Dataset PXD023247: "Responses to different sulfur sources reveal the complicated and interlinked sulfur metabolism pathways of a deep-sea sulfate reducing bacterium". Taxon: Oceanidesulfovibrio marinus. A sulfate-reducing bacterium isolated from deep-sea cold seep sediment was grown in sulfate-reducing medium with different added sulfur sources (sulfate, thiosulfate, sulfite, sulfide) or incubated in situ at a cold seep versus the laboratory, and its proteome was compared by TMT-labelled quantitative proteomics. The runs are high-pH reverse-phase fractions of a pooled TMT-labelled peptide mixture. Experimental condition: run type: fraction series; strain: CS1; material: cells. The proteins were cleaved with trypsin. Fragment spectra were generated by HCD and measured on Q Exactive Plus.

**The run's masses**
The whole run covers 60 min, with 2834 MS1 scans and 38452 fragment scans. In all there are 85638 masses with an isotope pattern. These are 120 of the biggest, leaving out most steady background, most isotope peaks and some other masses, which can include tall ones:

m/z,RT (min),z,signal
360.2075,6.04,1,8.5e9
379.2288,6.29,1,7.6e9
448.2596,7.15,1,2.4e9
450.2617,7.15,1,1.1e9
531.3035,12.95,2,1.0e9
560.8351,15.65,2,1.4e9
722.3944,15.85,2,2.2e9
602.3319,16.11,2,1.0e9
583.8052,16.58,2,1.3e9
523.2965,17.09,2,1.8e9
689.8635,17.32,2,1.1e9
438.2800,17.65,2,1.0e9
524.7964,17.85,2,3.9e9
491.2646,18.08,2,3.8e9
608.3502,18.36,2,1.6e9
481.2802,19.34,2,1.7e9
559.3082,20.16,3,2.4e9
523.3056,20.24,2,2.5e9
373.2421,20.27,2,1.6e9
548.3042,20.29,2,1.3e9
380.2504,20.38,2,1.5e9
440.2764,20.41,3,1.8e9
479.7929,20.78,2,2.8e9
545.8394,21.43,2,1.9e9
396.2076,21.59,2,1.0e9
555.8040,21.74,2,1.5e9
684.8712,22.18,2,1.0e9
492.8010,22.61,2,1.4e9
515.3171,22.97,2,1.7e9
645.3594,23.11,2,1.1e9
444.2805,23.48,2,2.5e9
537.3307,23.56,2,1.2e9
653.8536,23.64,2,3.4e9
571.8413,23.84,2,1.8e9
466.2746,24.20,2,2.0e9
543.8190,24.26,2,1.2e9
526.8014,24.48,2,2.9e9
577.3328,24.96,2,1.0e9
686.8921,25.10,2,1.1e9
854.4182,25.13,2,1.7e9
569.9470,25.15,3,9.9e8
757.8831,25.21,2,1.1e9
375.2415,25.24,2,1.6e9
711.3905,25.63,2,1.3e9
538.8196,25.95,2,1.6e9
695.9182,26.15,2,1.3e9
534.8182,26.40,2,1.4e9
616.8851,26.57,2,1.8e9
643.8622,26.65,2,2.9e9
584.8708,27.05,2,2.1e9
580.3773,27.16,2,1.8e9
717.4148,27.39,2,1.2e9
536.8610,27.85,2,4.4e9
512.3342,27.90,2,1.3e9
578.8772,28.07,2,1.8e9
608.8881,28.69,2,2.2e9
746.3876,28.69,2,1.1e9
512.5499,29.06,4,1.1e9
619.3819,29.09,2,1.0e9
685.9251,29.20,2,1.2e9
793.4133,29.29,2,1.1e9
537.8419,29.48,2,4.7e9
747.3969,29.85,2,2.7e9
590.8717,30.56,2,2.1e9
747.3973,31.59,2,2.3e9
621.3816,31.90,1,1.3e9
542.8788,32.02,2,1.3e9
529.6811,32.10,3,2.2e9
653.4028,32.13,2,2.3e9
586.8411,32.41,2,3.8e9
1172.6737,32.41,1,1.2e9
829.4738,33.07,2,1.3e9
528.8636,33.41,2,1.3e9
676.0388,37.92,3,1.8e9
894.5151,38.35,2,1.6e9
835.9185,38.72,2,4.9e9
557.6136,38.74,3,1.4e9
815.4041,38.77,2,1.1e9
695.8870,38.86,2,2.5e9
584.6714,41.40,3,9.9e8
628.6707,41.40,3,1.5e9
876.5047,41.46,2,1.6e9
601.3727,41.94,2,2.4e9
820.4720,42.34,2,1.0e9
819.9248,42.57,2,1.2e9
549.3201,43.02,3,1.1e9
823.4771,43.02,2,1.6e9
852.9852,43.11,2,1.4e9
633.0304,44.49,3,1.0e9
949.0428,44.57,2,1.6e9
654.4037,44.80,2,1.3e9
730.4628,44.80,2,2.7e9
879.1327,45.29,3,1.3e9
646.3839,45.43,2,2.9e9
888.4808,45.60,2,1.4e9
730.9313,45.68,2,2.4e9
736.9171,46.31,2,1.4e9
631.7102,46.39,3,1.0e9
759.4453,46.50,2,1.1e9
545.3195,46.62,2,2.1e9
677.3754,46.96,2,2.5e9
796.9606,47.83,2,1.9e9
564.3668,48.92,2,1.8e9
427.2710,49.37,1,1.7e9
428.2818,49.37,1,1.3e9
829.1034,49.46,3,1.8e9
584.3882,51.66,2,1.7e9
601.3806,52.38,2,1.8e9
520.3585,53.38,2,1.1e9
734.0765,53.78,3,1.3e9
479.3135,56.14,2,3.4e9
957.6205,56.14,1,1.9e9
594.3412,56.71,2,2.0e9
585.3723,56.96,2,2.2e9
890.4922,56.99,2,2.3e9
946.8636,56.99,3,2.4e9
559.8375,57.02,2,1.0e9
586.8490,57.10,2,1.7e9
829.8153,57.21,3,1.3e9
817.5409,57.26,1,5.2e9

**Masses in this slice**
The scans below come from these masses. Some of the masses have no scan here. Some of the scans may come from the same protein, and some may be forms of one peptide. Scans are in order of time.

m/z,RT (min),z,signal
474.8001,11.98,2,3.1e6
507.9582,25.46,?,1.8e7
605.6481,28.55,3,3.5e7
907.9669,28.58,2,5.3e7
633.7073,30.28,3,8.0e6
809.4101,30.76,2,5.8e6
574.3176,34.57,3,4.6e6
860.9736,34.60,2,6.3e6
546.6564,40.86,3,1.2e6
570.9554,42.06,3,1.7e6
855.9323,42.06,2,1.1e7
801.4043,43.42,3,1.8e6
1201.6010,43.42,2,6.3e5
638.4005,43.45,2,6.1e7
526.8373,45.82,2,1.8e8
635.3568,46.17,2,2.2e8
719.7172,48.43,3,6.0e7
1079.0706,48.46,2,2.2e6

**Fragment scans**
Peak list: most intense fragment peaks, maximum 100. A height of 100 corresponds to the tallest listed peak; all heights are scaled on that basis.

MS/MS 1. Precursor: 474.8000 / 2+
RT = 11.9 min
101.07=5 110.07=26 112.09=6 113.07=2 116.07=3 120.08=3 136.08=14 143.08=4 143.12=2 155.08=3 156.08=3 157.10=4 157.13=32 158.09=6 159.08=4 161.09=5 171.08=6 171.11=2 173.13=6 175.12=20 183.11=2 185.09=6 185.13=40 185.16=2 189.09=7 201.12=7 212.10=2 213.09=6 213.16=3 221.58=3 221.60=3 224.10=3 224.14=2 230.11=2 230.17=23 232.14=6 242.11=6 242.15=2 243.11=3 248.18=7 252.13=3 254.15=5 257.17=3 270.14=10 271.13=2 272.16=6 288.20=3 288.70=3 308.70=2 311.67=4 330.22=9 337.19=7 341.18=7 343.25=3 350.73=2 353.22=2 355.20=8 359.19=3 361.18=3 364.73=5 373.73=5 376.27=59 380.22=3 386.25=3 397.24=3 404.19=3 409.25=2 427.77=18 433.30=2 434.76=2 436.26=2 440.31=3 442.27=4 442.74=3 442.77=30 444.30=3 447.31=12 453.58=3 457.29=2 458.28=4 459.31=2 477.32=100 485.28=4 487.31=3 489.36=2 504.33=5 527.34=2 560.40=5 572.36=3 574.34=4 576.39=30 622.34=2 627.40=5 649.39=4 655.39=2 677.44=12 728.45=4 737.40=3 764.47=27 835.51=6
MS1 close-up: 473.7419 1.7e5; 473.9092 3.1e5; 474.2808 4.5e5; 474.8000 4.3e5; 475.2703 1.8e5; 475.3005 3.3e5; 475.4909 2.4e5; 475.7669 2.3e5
Peptide: IASTVTK[TMT6plex] (99%)
From: Chaperone protein HtpG (htpG, A0ABX6NKX9)
Assignments:
| m/z | ion |
|---|---|
| 376.27 | y1 +K[TMT6plex] |
| 477.32 | y2 +T |
| 576.39 | y3 +V |
| 677.44 | y4 +T |
| 764.47 | y5 +S |
| 835.51 | y6 +A |
| 185.13 | b2 +IA |
| 272.16 | b3 +S |
| 459.31 | y2-H2O |
| 330.22 | y4-H2O++ |
| 373.73 | y5-H2O++ |
| 254.15 | b3-H2O |
| 355.20 | b4-H2O |
| 157.13 | a2 |
| 159.08 | int AS |
| 161.09 | int ST-CO |
| 171.08 | int ST-H2O |
| 173.13 | int TV-CO |
| 183.11 | int TV-H2O |
| 189.09 | int ST |
| 201.12 | int TV |
| 359.19 | int ASTV |
| 230.17 | whole tag |

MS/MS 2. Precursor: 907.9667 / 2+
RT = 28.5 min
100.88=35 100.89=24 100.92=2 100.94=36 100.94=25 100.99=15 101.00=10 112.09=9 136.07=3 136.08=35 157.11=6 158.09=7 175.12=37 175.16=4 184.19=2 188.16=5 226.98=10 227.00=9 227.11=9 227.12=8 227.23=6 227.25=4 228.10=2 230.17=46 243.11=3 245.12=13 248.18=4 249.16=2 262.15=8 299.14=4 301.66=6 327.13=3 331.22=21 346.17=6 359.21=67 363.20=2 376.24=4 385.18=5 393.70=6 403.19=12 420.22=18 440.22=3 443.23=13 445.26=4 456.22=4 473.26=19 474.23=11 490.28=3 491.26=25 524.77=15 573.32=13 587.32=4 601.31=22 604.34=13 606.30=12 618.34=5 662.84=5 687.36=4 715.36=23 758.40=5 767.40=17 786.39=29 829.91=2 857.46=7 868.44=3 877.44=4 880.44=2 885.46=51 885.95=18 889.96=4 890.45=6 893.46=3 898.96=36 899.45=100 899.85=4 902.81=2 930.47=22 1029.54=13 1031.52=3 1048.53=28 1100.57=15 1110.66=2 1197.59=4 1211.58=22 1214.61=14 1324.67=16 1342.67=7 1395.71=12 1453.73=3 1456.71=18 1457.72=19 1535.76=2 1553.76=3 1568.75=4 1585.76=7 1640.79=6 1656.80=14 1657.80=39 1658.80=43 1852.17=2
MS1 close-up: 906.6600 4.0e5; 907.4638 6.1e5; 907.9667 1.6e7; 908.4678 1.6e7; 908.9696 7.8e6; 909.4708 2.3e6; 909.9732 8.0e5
Peptide: [TMT6plex]-ENQNAVYYIAGTSR (99%)
From: Chaperone protein HtpG (htpG, A0ABX6NKX9)
Assignments:
| m/z | ion |
|---|---|
| 175.12 | y1 +R |
| 262.15 | y2 +S |
| 363.20 | y3 +T |
| 420.22 | y4 +G |
| 491.26 | y5 +A |
| 604.34 | y6 +I |
| 767.40 | y7 +Y |
| 930.47 | y8 +Y |
| 1029.54 | y9 +V |
| 1100.57 | y10 +A |
| 1214.61 | y11 +N |
| 1342.67 | y12 +Q |
| 1456.71 | y13 +N |
| 359.21 | b1 +[TMT6plex]-E |
| 473.26 | b2 +N |
| 601.31 | b3 +Q |
| 715.36 | b4 +N |
| 786.39 | b5 +A |
| 885.46 | b6 +V |
| 1048.53 | b7 +Y |
| 1211.58 | b8 +Y |
| 1324.67 | b9 +I |
| 1395.71 | b10 +A |
| 157.11 | y1-H2O |
| 158.09 | y1-NH3 |
| 245.12 | y2-NH3 |
| 346.17 | y3-NH3 |
| 403.19 | y4-NH3 |
| 474.23 | y5-NH3 |
| 587.32 | y6-NH3 |
| 1197.59 | y11-NH3 |
| 662.84 | y12-H2O++ |
| 868.44 | b6-NH3 |
| 1535.76 | b12-H2O |
| 331.22 | a1 |
| 445.26 | a2 |
| 573.32 | a3 |
| 687.36 | a4 |
| 758.40 | a5 |
| 857.46 | a6 |
| 898.96 | parent-H2O++ |
| 899.45 | parent-NH3++ |
| 243.11 | int NQ |
| 299.14 | int YY-CO |
| 327.13 | int YY |
| 440.22 | int YYI |
| 112.09 | Imm-R-NH3 |
| 136.08 | Imm-Y |
| 230.17 | whole tag |
| 1457.72 | y13 iso1 |

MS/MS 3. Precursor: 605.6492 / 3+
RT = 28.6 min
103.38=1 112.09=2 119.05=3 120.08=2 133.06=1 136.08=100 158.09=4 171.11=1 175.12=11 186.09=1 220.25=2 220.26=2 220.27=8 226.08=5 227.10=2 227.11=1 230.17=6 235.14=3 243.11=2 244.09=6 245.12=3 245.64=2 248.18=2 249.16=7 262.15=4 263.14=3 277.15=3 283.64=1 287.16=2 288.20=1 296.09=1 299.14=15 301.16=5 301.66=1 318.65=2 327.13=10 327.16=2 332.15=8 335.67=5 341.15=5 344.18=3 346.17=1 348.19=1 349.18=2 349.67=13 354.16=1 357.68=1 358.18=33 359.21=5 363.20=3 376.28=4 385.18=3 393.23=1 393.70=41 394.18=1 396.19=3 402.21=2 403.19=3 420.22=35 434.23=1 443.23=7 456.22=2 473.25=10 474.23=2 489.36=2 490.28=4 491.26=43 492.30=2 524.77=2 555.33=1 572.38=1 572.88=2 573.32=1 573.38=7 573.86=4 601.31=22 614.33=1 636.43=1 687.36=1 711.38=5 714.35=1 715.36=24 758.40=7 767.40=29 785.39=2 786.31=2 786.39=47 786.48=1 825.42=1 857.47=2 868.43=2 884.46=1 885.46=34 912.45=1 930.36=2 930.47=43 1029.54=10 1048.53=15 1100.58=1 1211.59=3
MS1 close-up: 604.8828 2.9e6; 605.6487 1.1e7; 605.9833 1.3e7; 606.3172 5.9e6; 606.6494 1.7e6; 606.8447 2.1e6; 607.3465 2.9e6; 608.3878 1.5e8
Same neutral mass as scan 2, in a different charge state and at about the same time. The peaks in common include that scan's y2, y3, y4, y5, y7, y8, y9 and y10.
Peptide: [TMT6plex]-ENQNAVYYIAGTSR (99%)
From: Chaperone protein HtpG (htpG, A0ABX6NKX9)
Assignments:
| m/z | ion |
|---|---|
| 175.12 | y1 +R |
| 262.15 | y2 +S |
| 363.20 | y3 +T |
| 420.22 | y4 +G |
| 491.26 | y5 +A |
| 767.40 | y7 +YI |
| 930.47 | y8 +Y |
| 1029.54 | y9 +V |
| 1100.58 | y10 +A |
| 359.21 | b1 +[TMT6plex]-E |
| 473.25 | b2 +N |
| 601.31 | b3 +Q |
| 715.36 | b4 +N |
| 786.39 | b5 +A |
| 885.46 | b6 +V |
| 1048.53 | b7 +Y |
| 1211.59 | b8 +Y |
| 158.09 | y1-NH3 |
| 245.12 | y2-NH3 |
| 346.17 | y3-NH3 |
| 402.21 | y4-H2O |
| 403.19 | y4-NH3 |
| 474.23 | y5-NH3 |
| 868.43 | b6-NH3 |
| 573.32 | a3 |
| 687.36 | a4 |
| 758.40 | a5 |
| 857.47 | a6 |
| 171.11 | int AV |
| 186.09 | int NA |
| 235.14 | int VY-CO |
| 243.11 | int NQ |
| 249.16 | int YI-CO |
| 263.14 | int VY |
| 277.15 | int YI |
| 299.14 | int YY-CO |
| 327.13 | int YY |
| 348.19 | int YIA |
| 112.09 | Imm-R-NH3 |
| 136.08 | Imm-Y |
| 230.17 | whole tag |

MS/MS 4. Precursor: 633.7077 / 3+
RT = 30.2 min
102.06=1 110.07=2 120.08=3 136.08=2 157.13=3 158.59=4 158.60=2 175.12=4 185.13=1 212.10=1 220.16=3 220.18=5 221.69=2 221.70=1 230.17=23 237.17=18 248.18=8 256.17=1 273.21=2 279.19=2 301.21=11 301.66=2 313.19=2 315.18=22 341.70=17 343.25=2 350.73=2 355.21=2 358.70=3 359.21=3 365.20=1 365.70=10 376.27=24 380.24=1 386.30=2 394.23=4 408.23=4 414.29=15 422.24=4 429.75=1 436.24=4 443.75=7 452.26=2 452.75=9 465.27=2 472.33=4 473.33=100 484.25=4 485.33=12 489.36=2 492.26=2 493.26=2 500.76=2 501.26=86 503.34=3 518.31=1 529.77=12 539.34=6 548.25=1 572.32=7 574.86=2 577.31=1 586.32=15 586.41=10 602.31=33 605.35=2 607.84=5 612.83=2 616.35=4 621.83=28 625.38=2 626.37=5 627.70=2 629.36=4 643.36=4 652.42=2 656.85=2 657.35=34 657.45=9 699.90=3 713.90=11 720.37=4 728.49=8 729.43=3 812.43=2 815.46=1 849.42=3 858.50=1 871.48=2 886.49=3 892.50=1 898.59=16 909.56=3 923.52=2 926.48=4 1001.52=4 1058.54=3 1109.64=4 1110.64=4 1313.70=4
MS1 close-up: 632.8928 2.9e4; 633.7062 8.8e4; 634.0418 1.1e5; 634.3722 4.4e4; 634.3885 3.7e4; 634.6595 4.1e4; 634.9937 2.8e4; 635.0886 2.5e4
Peptide: [TMT6plex]-RQDSVAN[Deamidated]GLAALPK[TMT6plex] (99%)
From: Bifunctional enzyme IspD/IspF (ispD, A0ABX6NCE0)
Assignments:
| m/z | ion |
|---|---|
| 376.27 | y1 +K[TMT6plex] |
| 473.33 | y2 +P |
| 237.17 | y2++ |
| 586.41 | y3 +L |
| 657.45 | y4 +A |
| 728.49 | y5 +A |
| 898.59 | y7 +GL |
| 629.36 | b3 +[TMT6plex]-RQD |
| 315.18 | b3++ |
| 358.70 | b4++ +S |
| 815.46 | b5 +V |
| 408.23 | b5++ |
| 886.49 | b6 +A |
| 443.75 | b6++ |
| 1001.52 | b7 +N[Deamidated] |
| 501.26 | b7++ |
| 1058.54 | b8 +G |
| 529.77 | b8++ |
| 586.32 | b9++ +L |
| 621.83 | b10++ +A |
| 1313.70 | b11 +A |
| 657.35 | b11++ |
| 713.90 | b12++ +L |
| 492.26 | b7-H2O++ |
| 577.31 | b9-H2O++ |
| 612.83 | b10-H2O++ |
| 858.50 | a6 |
| 627.70 | parent-H2O+++ |
| 157.13 | int LA-CO |
| 185.13 | int LA |
| 256.17 | int LAA |
| 313.19 | int GLAA |
| 230.17 | whole tag |

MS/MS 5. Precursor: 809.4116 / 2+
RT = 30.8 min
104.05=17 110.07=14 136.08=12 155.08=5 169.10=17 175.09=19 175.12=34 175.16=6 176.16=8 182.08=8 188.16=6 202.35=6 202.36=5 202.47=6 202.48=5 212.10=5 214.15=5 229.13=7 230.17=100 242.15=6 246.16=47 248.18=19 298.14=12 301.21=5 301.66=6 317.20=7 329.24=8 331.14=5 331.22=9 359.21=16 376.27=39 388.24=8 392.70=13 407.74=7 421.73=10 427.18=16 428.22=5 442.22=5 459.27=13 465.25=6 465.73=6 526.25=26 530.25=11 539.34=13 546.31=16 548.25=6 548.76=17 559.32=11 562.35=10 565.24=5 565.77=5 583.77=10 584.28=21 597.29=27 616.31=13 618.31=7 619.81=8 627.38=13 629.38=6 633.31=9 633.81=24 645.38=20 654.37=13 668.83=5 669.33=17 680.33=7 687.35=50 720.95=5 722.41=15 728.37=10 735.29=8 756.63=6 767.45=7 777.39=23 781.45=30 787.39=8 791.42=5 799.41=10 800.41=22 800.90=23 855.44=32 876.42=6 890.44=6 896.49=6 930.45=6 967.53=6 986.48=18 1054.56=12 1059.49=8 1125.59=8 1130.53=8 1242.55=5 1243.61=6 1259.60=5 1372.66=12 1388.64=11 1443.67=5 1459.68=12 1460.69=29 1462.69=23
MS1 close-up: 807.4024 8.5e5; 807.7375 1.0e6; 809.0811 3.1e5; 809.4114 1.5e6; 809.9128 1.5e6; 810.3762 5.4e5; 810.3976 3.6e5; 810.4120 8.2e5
Peptide: [TMT6plex]-PTGNEAMEALEAR (99%)
From: Homocysteine S-methyltransferase family protein (DQK91_19640, A0A6P1ZD00)
Assignments:
| m/z | ion |
|---|---|
| 175.12 | y1 +R |
| 246.16 | y2 +A |
| 559.32 | y5 +ALE |
| 890.44 | y8 +AME |
| 728.37 | b5 |
| 799.41 | b6 +A |
| 930.45 | b7 +M |
| 1059.49 | b8 +E |
| 1130.53 | b9 +A |
| 1243.61 | b10 +L |
| 1372.66 | b11 +E |
| 1443.67 | b12 +A |
| 229.13 | y2-NH3 |
| 800.41 | parent-H2O++ |
| 800.90 | parent-NH3++ |
| 104.05 | Imm-M |
| 230.17 | whole tag |

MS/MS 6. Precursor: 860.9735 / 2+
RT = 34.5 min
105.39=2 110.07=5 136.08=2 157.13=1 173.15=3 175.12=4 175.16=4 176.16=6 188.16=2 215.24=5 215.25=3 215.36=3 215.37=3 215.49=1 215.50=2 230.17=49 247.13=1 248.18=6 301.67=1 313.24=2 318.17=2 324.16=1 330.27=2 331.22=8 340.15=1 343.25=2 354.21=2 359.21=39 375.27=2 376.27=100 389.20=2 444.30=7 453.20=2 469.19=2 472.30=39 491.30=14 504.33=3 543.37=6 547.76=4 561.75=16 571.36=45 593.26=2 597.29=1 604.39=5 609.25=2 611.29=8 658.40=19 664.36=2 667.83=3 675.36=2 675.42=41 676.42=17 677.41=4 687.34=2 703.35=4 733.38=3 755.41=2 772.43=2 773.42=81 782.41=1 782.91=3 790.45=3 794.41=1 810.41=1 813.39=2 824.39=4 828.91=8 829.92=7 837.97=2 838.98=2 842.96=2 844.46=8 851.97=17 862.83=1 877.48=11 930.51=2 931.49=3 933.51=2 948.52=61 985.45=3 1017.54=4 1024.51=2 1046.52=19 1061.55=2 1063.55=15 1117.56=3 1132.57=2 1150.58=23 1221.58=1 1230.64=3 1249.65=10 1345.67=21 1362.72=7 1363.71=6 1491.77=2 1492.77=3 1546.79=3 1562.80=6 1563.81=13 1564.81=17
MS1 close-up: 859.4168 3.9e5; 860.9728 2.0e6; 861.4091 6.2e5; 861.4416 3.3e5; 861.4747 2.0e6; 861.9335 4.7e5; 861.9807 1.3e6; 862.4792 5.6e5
Peptide: [TMT6plex]-ELVSN[Deamidated]ASDALDK[TMT6plex] (99%)
From: Chaperone protein HtpG (htpG, A0ABX6NKX9)
Assignments:
| m/z | ion |
|---|---|
| 376.27 | y1 +K[TMT6plex] |
| 491.30 | y2 +D |
| 604.39 | y3 +L |
| 675.42 | y4 +A |
| 790.45 | y5 +D |
| 877.48 | y6 +S |
| 948.52 | y7 +A |
| 1063.55 | y8 +N[Deamidated] |
| 1150.58 | y9 +S |
| 1249.65 | y10 +V |
| 1362.72 | y11 +L |
| 359.21 | b1 +[TMT6plex]-E |
| 472.30 | b2 +L |
| 571.36 | b3 +V |
| 658.40 | b4 +S |
| 773.42 | b5 +N[Deamidated] |
| 844.46 | b6 +A |
| 931.49 | b7 +S |
| 1046.52 | b8 +D |
| 1117.56 | b9 +A |
| 1230.64 | b10 +L |
| 1345.67 | b11 +D |
| 930.51 | y7-H2O |
| 1132.57 | y9-H2O |
| 755.41 | b5-H2O |
| 331.22 | a1 |
| 444.30 | a2 |
| 543.37 | a3 |
| 851.97 | parent-H2O++ |
| 230.17 | whole tag |

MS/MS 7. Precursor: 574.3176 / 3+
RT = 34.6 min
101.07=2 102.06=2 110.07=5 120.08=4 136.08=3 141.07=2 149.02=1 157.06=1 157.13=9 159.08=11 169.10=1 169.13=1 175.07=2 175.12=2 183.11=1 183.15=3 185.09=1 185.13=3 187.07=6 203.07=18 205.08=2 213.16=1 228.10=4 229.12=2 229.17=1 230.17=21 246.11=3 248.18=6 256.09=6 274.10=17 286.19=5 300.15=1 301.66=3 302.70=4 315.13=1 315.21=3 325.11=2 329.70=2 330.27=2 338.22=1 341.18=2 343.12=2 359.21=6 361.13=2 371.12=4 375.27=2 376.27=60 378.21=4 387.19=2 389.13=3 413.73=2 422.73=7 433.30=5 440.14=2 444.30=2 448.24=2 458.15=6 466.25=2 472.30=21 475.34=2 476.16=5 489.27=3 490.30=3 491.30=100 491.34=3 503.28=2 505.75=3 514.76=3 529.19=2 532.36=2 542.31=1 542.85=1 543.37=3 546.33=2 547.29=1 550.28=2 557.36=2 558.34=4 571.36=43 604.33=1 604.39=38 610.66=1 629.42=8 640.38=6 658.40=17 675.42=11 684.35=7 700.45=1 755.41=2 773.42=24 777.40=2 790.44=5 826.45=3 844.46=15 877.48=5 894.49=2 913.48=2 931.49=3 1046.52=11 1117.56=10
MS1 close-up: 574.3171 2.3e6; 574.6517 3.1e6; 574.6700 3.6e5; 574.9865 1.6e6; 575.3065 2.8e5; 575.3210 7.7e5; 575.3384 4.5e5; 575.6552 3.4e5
Same neutral mass as scan 6, at another charge and at about the same time. Recurring here: scan 6's b8, b9, y1, y2, y3, y4, y5 and y6.
Peptide: [TMT6plex]-ELVSN[Deamidated]ASDALDK[TMT6plex] (99%)
From: Chaperone protein HtpG (htpG, A0ABX6NKX9)
Assignments:
| m/z | ion |
|---|---|
| 376.27 | y1 +K[TMT6plex] |
| 491.30 | y2 +D |
| 604.39 | y3 +L |
| 302.70 | y3++ |
| 675.42 | y4 +A |
| 338.22 | y4++ |
| 790.44 | y5 +D |
| 877.48 | y6 +S |
| 359.21 | b1 +[TMT6plex]-E |
| 472.30 | b2 +L |
| 571.36 | b3 +V |
| 658.40 | b4 +S |
| 773.42 | b5 +N[Deamidated] |
| 844.46 | b6 +A |
| 931.49 | b7 +S |
| 1046.52 | b8 +D |
| 1117.56 | b9 +A |
| 329.70 | y4-NH3++ |
| 466.25 | y7-NH3++ |
| 640.38 | b4-H2O |
| 755.41 | b5-H2O |
| 826.45 | b6-H2O |
| 913.48 | b7-H2O |
| 444.30 | a2 |
| 543.37 | a3 |
| 141.07 | int AS-H2O |
| 157.13 | int AL-CO |
| 159.08 | int AS |
| 175.07 | int SN[Deamidated]-CO |
| 185.13 | int AL |
| 187.07 | int N[Deamidated]A |
| 203.07 | int SN[Deamidated] |
| 213.16 | int LV |
| 229.12 | int LD |
| 256.09 | int SN[Deamidated]A-H2O |
| 274.10 | int SN[Deamidated]A |
| 300.15 | int DAL |
| 361.13 | int SN[Deamidated]AS |
| 387.19 | int SDAL |
| 389.13 | int N[Deamidated]ASD |
| 102.06 | Imm-E |
| 230.17 | whole tag |

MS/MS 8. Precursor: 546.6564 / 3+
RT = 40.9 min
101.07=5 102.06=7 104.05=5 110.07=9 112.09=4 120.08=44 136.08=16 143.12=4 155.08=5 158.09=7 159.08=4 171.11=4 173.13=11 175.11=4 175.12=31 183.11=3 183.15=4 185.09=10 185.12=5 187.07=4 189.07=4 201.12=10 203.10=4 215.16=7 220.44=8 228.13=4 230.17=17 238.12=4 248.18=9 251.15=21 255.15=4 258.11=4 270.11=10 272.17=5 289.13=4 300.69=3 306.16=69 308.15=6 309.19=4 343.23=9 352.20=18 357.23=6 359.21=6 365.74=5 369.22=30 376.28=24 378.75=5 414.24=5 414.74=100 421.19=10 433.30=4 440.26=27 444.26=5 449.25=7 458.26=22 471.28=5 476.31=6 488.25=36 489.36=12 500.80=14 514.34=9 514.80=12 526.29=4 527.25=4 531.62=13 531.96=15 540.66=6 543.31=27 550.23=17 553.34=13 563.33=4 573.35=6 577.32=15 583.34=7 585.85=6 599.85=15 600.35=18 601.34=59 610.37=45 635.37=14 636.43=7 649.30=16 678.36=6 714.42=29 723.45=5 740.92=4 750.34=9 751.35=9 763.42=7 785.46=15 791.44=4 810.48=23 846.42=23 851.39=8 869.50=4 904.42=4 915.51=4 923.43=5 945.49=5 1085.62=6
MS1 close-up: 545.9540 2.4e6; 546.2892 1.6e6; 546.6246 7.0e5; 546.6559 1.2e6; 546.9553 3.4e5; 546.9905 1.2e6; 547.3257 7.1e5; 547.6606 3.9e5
Peptide: [TMT6plex]-RDVLDSLGLAPPR (99%)
From: ABC transporter substrate-binding protein (DQK91_18325, A0A6P1ZBF7)
Assignments:
| m/z | ion |
|---|---|
| 175.12 | y1 +R |
| 272.17 | y2 +P |
| 369.22 | y3 +P |
| 185.12 | y3++ |
| 440.26 | y4 +A |
| 553.34 | y5 +L |
| 610.37 | y6 +G |
| 723.45 | y7 +L |
| 810.48 | y8 +S |
| 251.15 | b2++ +[TMT6plex]-RD |
| 300.69 | b3++ +V |
| 357.23 | b4++ +L |
| 414.74 | b5++ +D |
| 915.51 | b6 +S |
| 458.26 | b6++ |
| 514.80 | b7++ +L |
| 1085.62 | b8 +G |
| 543.31 | b8++ |
| 599.85 | b9++ +L |
| 635.37 | b10++ +A |
| 158.09 | y1-NH3 |
| 255.15 | y2-NH3 |
| 352.20 | y3-NH3 |
| 583.34 | b3-NH3 |
| 449.25 | b6-H2O++ |
| 540.66 | parent-H2O+++ |
| 112.09 | Imm-R-NH3 |
| 230.17 | whole tag |
| 600.35 | b9++ iso1 |
Another precursor seems to contribute: [TMT6plex]-EEILATTVEDMR (3+, m/z 545.95): y2 306.16, y3 421.19, b2 488.25, y4 550.23, b3 601.34, y5 649.30, b4 714.42, y6 750.34, b5 785.46, y7 851.39

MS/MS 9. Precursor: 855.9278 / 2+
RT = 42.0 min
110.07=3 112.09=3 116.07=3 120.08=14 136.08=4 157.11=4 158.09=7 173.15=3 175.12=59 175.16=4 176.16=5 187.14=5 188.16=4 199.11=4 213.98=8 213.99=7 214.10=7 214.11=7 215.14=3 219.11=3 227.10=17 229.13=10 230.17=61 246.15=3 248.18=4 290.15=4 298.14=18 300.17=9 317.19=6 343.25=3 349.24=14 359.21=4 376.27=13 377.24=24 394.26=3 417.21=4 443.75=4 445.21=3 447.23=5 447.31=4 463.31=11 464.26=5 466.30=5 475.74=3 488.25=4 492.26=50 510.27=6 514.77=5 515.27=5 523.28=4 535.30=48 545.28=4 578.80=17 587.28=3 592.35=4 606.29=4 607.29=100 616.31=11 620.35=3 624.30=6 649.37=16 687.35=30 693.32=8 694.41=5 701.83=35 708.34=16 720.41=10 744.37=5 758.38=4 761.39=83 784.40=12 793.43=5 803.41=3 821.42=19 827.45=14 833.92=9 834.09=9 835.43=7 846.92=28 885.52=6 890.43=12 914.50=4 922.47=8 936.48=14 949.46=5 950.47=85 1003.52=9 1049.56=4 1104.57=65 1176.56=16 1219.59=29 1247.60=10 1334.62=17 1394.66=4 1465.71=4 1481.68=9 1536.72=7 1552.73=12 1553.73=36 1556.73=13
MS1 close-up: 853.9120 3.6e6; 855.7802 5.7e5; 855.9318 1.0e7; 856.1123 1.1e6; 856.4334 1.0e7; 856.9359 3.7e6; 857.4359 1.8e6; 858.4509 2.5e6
Peptide: [TMT6plex]-FDDTLEPEAFAAR (99%)
From: Homocysteine S-methyltransferase family protein (DQK91_19640, A0A6P1ZD00)
Assignments:
| m/z | ion |
|---|---|
| 175.12 | y1 +R |
| 246.15 | y2 +A |
| 317.19 | y3 +A |
| 464.26 | y4 +F |
| 535.30 | y5 +A |
| 761.39 | y7 +PE |
| 890.43 | y8 +E |
| 1003.52 | y9 +L |
| 1104.57 | y10 +T |
| 1219.59 | y11 +D |
| 1334.62 | y12 +D |
| 377.24 | b1 +[TMT6plex]-F |
| 492.26 | b2 +D |
| 607.29 | b3 +D |
| 708.34 | b4 +T |
| 821.42 | b5 +L |
| 950.47 | b6 +E |
| 1176.56 | b8 +PE |
| 1247.60 | b9 +A |
| 1394.66 | b10 +F |
| 1465.71 | b11 +A |
| 157.11 | y1-H2O |
| 158.09 | y1-NH3 |
| 229.13 | y2-NH3 |
| 300.17 | y3-NH3 |
| 447.23 | y4-NH3 |
| 744.37 | y7-NH3 |
| 803.41 | b5-H2O |
| 349.24 | a1 |
| 793.43 | a5 |
| 922.47 | a6 |
| 846.92 | parent-H2O++ |
| 187.14 | int TL-CO |
| 199.11 | int EP-CO |
| 215.14 | int TL |
| 219.11 | int AF |
| 227.10 | int EP |
| 290.15 | int AFA |
| 298.14 | int PEA |
| 445.21 | int PEAF |
| 587.28 | int PEAFAA |
| 112.09 | Imm-R-NH3 |
| 120.08 | Imm-F |
| 230.17 | whole tag |
Another precursor seems to contribute: [TMT6plex]-VHLDGYNQMDLLTDAGESK[TMT6plex] (3+, m/z 855.44): y1 376.27, y2 463.31, b2 466.30, y3 592.35, y4 649.37, b4 694.41, y5 720.41, y6 835.43, b6 914.50, y7 936.48, y8 1049.56

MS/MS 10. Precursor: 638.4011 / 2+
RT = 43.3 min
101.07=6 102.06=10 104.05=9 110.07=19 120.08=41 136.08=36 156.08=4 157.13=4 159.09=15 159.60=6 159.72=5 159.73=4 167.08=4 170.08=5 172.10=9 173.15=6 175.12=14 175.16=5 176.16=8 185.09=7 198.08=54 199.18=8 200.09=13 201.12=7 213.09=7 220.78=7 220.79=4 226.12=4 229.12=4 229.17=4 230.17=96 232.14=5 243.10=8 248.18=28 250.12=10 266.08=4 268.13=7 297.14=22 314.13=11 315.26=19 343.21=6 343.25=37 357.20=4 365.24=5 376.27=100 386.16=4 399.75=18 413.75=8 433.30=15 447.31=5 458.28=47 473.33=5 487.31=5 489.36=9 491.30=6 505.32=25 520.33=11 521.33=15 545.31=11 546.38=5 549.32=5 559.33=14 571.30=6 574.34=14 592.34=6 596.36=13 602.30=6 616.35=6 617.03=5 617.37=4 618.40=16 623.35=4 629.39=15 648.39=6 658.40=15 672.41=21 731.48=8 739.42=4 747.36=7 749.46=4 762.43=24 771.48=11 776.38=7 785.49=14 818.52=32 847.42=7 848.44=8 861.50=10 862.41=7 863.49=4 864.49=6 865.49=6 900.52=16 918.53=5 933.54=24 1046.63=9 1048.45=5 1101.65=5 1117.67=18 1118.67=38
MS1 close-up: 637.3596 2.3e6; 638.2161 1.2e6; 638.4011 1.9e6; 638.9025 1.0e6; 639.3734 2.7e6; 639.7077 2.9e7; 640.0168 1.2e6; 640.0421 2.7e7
Peptide: [TMT6plex]-IN[Deamidated]SLLEK[TMT6plex] (99%)
From: Chaperone protein HtpG (htpG, A0ABX6NKX9)
Assignments:
| m/z | ion |
|---|---|
| 376.27 | y1 +K[TMT6plex] |
| 505.32 | y2 +E |
| 618.40 | y3 +L |
| 731.48 | y4 +L |
| 818.52 | y5 +S |
| 933.54 | y6 +N[Deamidated] |
| 343.25 | b1 +[TMT6plex]-I |
| 458.28 | b2 +N[Deamidated] |
| 545.31 | b3 +S |
| 658.40 | b4 +L |
| 771.48 | b5 +L |
| 900.52 | b6 +E |
| 487.31 | y2-H2O |
| 315.26 | a1 |
| 629.39 | parent-H2O++ |
| 102.06 | Imm-E |
| 230.17 | whole tag |

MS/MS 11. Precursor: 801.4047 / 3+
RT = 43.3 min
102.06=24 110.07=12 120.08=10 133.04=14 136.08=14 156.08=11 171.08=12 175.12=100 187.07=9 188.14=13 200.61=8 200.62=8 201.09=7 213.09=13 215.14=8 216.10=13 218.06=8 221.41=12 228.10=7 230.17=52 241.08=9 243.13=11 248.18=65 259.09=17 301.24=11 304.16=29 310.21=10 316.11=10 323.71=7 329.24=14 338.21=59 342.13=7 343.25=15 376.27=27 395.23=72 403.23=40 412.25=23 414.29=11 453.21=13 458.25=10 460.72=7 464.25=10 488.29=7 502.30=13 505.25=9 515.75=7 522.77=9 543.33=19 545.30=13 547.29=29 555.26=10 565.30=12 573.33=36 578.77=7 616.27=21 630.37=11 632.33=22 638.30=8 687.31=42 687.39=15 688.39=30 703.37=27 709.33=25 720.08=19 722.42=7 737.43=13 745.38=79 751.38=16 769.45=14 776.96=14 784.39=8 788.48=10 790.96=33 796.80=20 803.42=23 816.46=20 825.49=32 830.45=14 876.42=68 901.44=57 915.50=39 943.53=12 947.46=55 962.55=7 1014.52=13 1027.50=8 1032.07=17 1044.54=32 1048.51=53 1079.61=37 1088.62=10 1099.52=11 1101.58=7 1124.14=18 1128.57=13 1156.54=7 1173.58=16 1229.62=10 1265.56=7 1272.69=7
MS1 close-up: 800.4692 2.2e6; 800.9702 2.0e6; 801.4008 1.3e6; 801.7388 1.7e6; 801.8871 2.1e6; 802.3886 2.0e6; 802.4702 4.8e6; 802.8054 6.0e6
Peptide: [TMT6plex]-AIESGDLEETNLTIAYYDR (98%)
From: Tetratricopeptide repeat protein (E8L03_18175, A0ABX6NJ96)
Assignments:
| m/z | ion |
|---|---|
| 175.12 | y1 +R |
| 453.21 | y3 +YD |
| 616.27 | y4 +Y |
| 687.31 | y5 +A |
| 901.44 | y7 +TI |
| 1014.52 | y8 +L |
| 1128.57 | y9 +N |
| 1229.62 | y10 +T |
| 414.29 | b2 +[TMT6plex]-AI |
| 543.33 | b3 +E |
| 630.37 | b4 +S |
| 687.39 | b5 +G |
| 915.50 | b7 +DL |
| 1044.54 | b8 +E |
| 1173.58 | b9 +E |
| 102.06 | Imm-E |
| 136.08 | Imm-Y |
| 230.17 | whole tag |

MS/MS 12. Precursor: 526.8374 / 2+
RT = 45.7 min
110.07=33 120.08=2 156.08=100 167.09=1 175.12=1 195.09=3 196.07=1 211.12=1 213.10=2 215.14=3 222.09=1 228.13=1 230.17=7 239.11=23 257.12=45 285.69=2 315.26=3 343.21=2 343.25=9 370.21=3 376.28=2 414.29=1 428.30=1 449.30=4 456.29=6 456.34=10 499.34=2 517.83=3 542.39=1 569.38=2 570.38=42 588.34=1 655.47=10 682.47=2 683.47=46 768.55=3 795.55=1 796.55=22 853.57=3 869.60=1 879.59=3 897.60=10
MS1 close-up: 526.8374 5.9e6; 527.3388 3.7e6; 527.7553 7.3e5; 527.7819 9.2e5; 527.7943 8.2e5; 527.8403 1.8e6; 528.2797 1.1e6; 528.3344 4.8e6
Peptide: [TMT6plex]-LLNIITH (99%)
From: Chaperone protein HtpG (htpG, A0ABX6NKX9)
Assignments:
| m/z | ion |
|---|---|
| 156.08 | y1 +H |
| 257.12 | y2 +T |
| 370.21 | y3 +I |
| 343.25 | b1 +[TMT6plex]-L |
| 456.34 | b2 +L |
| 570.38 | b3 +N |
| 683.47 | b4 +I |
| 796.55 | b5 +I |
| 897.60 | b6 +T |
| 239.11 | y2-H2O |
| 879.59 | b6-H2O |
| 315.26 | a1 |
| 542.39 | a3 |
| 655.47 | a4 |
| 768.55 | a5 |
| 869.60 | a6 |
| 517.83 | parent-H2O++ |
| 215.14 | int IT |
| 228.13 | int LN |
| 110.07 | Imm-H |
| 230.17 | whole tag |

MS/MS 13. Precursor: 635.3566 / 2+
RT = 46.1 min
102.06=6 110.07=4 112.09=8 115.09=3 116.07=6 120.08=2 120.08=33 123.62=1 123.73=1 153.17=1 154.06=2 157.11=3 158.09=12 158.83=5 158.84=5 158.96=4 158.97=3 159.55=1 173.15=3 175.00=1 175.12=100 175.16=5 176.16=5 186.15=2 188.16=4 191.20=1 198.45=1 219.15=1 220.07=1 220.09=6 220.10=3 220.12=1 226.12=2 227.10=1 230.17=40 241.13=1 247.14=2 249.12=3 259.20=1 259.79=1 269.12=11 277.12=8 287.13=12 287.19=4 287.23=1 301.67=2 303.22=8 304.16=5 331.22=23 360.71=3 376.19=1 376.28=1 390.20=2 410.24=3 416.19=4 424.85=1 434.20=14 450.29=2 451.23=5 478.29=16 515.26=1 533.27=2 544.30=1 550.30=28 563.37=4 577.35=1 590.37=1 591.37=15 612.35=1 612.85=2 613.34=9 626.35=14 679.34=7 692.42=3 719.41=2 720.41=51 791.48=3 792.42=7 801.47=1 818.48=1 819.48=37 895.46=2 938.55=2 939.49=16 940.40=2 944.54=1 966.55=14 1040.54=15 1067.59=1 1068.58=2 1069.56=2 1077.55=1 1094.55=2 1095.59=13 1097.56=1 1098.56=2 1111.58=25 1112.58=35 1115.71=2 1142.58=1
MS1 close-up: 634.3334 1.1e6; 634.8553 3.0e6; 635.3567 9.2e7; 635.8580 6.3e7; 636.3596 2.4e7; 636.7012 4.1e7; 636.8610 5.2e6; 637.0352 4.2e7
Peptide: [TMT6plex]-TFIEVFER (99%)
From: GMP synthase [glutamine-hydrolyzing] (guaA, A0A6M4X9F0)
Assignments:
| m/z | ion |
|---|---|
| 175.12 | y1 +R |
| 304.16 | y2 +E |
| 451.23 | y3 +F |
| 550.30 | y4 +V |
| 679.34 | y5 +E |
| 792.42 | y6 +I |
| 939.49 | y7 +F |
| 331.22 | b1 +[TMT6plex]-T |
| 478.29 | b2 +F |
| 591.37 | b3 +I |
| 720.41 | b4 +E |
| 819.48 | b5 +V |
| 966.55 | b6 +F |
| 1095.59 | b7 +E |
| 157.11 | y1-H2O |
| 158.09 | y1-NH3 |
| 287.13 | y2-NH3 |
| 434.20 | y3-NH3 |
| 533.27 | y4-NH3 |
| 801.47 | b5-H2O |
| 303.22 | a1 |
| 450.29 | a2 |
| 563.37 | a3 |
| 692.42 | a4 |
| 791.48 | a5 |
| 938.55 | a6 |
| 626.35 | parent-H2O++ |
| 219.15 | int VF-CO |
| 247.14 | int VF |
| 249.12 | int FE-CO |
| 277.12 | int FE |
| 376.19 | int EVF |
| 390.20 | int FIE |
| 102.06 | Imm-E |
| 112.09 | Imm-R-NH3 |
| 120.08 | Imm-F |
| 230.17 | whole tag |

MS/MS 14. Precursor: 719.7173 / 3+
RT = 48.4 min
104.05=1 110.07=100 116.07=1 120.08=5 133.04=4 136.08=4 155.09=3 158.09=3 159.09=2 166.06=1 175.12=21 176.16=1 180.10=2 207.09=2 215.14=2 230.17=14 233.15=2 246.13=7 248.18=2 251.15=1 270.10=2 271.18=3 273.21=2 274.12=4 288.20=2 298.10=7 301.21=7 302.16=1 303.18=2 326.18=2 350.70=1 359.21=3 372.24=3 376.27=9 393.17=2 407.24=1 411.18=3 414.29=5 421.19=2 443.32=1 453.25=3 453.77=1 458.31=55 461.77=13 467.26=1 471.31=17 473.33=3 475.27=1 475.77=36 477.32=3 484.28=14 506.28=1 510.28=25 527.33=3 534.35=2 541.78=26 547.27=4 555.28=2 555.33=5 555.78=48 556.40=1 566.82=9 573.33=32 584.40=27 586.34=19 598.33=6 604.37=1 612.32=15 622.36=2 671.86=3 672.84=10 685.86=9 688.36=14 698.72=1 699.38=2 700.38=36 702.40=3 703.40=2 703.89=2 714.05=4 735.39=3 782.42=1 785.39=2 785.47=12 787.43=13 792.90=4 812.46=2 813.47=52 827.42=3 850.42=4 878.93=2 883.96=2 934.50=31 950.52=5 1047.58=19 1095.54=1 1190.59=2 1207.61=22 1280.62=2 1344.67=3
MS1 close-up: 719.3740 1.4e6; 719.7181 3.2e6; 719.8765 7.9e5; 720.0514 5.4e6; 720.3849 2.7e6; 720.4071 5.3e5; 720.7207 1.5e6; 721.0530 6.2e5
Peptide: [TMT6plex]-AIGDNLHC[Carbamidomethyl]IFVDN[Deamidated]GLLR (99%)
From: GMP synthase [glutamine-hydrolyzing] (guaA, A0A6M4X9F0)
Assignments:
| m/z | ion |
|---|---|
| 175.12 | y1 +R |
| 288.20 | y2 +L |
| 458.31 | y4 +GL |
| 573.33 | y5 +N[Deamidated] |
| 688.36 | y6 +D |
| 787.43 | y7 +V |
| 934.50 | y8 +F |
| 1047.58 | y9 +I |
| 1207.61 | y10 +C[Carbamidomethyl] |
| 1344.67 | y11 +H |
| 672.84 | y11++ |
| 301.21 | b1 +[TMT6plex]-A |
| 414.29 | b2 +I |
| 471.31 | b3 +G |
| 586.34 | b4 +D |
| 700.38 | b5 +N |
| 813.47 | b6 +L |
| 950.52 | b7 +H |
| 475.77 | b7++ |
| 555.78 | b8++ +C[Carbamidomethyl] |
| 612.32 | b9++ +I |
| 685.86 | b10++ +F |
| 735.39 | b11++ +V |
| 792.90 | b12++ +D |
| 850.42 | b13++ +N[Deamidated] |
| 878.93 | b14++ +G |
| 158.09 | y1-NH3 |
| 271.18 | y2-NH3 |
| 1190.59 | y10-NH3 |
| 467.26 | b7-NH3++ |
| 547.27 | b8-NH3++ |
| 273.21 | a1 |
| 443.32 | a3 |
| 785.47 | a6 |
| 246.13 | int C[Carbamidomethyl]I-CO |
| 251.15 | int LH |
| 270.10 | int HC[Carbamidomethyl]-CO |
| 274.12 | int C[Carbamidomethyl]I |
| 298.10 | int HC[Carbamidomethyl] |
| 411.18 | int LHC[Carbamidomethyl] |
| 421.19 | int C[Carbamidomethyl]IF |
| 110.07 | Imm-H |
| 120.08 | Imm-F |
| 133.04 | Imm-C(cam) |
| 230.17 | whole tag |

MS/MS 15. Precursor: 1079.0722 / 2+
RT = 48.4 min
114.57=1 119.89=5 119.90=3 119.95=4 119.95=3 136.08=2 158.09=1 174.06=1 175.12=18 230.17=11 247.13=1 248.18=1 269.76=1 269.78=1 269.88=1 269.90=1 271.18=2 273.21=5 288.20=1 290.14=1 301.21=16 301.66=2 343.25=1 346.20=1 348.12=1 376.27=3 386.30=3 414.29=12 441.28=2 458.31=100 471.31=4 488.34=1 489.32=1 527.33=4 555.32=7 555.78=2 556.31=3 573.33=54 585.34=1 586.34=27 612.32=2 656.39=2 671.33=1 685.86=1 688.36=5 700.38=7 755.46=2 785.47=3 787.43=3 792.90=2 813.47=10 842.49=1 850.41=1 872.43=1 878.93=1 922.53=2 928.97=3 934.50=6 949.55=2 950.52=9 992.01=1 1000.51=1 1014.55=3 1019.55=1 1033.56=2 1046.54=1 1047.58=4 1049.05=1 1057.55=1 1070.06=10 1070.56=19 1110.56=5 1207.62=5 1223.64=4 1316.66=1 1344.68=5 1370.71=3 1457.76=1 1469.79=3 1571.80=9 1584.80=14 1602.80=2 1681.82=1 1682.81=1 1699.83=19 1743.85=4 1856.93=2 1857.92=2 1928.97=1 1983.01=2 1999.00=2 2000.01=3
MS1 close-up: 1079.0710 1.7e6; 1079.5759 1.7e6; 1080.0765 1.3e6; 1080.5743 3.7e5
Same neutral mass as scan 14, at another charge and at about the same time. Shared peaks include scan 14's y4, y5, y6, y7, y8, y9, y10 and y11.
Peptide: [TMT6plex]-AIGDNLHC[Carbamidomethyl]IFVDN[Deamidated]GLLR (99%)
From: GMP synthase [glutamine-hydrolyzing] (guaA, A0A6M4X9F0)
Assignments:
| m/z | ion |
|---|---|
| 175.12 | y1 +R |
| 288.20 | y2 +L |
| 458.31 | y4 +GL |
| 573.33 | y5 +N[Deamidated] |
| 688.36 | y6 +D |
| 787.43 | y7 +V |
| 934.50 | y8 +F |
| 1047.58 | y9 +I |
| 1207.62 | y10 +C[Carbamidomethyl] |
| 1344.68 | y11 +H |
| 1457.76 | y12 +L |
| 1571.80 | y13 +N |
| 1743.85 | y15 +GD |
| 872.43 | y15++ |
| 1856.93 | y16 +I |
| 928.97 | y16++ |
| 301.21 | b1 +[TMT6plex]-A |
| 414.29 | b2 +I |
| 471.31 | b3 +G |
| 586.34 | b4 +D |
| 700.38 | b5 +N |
| 813.47 | b6 +L |
| 950.52 | b7 +H |
| 1110.56 | b8 +C[Carbamidomethyl] |
| 555.78 | b8++ |
| 1223.64 | b9 +I |
| 612.32 | b9++ |
| 1370.71 | b10 +F |
| 685.86 | b10++ |
| 1469.79 | b11 +V |
| 1584.80 | b12 +D |
| 792.90 | b12++ |
| 1699.83 | b13 +N[Deamidated] |
| 850.41 | b13++ |
| 878.93 | b14++ +G |
| 1983.01 | b16 +LL |
| 992.01 | b16++ |
| 158.09 | y1-NH3 |
| 271.18 | y2-NH3 |
| 441.28 | y4-NH3 |
| 556.31 | y5-NH3 |
| 671.33 | y6-NH3 |
| 1681.82 | b13-H2O |
| 1682.81 | b13-NH3 |
| 273.21 | a1 |
| 386.30 | a2 |
| 785.47 | a6 |
| 922.53 | a7 |
| 1070.06 | parent-H2O++ |
| 1070.56 | parent-NH3++ |
| 230.17 | whole tag |

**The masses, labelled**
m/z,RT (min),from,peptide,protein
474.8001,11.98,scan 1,IASTVTK[TMT6plex],htpG
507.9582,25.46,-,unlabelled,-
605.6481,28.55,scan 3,[TMT6plex]-ENQNAVYYIAGTSR,htpG
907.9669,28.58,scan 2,[TMT6plex]-ENQNAVYYIAGTSR,htpG
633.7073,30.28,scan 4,[TMT6plex]-RQDSVAN[Deamidated]GLAALPK[TMT6plex],ispD
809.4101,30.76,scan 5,[TMT6plex]-PTGNEAMEALEAR,Homocysteine S-methyltransferase family protein (A0A6P1ZD00)
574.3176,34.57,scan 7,[TMT6plex]-ELVSN[Deamidated]ASDALDK[TMT6plex],htpG
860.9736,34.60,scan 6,[TMT6plex]-ELVSN[Deamidated]ASDALDK[TMT6plex],htpG
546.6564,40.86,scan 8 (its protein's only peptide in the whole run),[TMT6plex]-RDVLDSLGLAPPR,ABC transporter substrate-binding protein (A0A6P1ZBF7) (rests on one peptide)
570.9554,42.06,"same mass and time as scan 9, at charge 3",[TMT6plex]-FDDTLEPEAFAAR,Homocysteine S-methyltransferase family protein (A0A6P1ZD00)
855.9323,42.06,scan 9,[TMT6plex]-FDDTLEPEAFAAR,Homocysteine S-methyltransferase family protein (A0A6P1ZD00)
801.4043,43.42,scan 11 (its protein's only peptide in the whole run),[TMT6plex]-AIESGDLEETNLTIAYYDR,Tetratricopeptide repeat protein (A0ABX6NJ96) (rests on one peptide)
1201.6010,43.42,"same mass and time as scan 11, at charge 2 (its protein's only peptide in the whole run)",[TMT6plex]-AIESGDLEETNLTIAYYDR,Tetratricopeptide repeat protein (A0ABX6NJ96) (rests on one peptide)
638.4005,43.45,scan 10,[TMT6plex]-IN[Deamidated]SLLEK[TMT6plex],htpG
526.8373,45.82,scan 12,[TMT6plex]-LLNIITH,htpG
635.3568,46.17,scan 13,[TMT6plex]-TFIEVFER,guaA
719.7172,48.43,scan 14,[TMT6plex]-AIGDNLHC[Carbamidomethyl]IFVDN[Deamidated]GLLR,guaA
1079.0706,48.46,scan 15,[TMT6plex]-AIGDNLHC[Carbamidomethyl]IFVDN[Deamidated]GLLR,guaA

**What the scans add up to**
- Scans 1, 2, 3, 6, 7, 10 and 12: 5 peptides of Chaperone protein HtpG (htpG, A0ABX6NKX9). These scans cover residues 18-24, 36-47, 349-355, 425-438 and 629-635 of its 646 residues.
- Scans 5 and 9: 2 peptides of Homocysteine S-methyltransferase family protein (DQK91_19640, A0A6P1ZD00). These scans cover residues 2-14 and 272-284 of its 320 residues.
- Scans 13, 14 and 15: 2 peptides of GMP synthase [glutamine-hydrolyzing] (guaA, A0A6M4X9F0). These scans cover residues 241-257 and 305-312 of its 515 residues.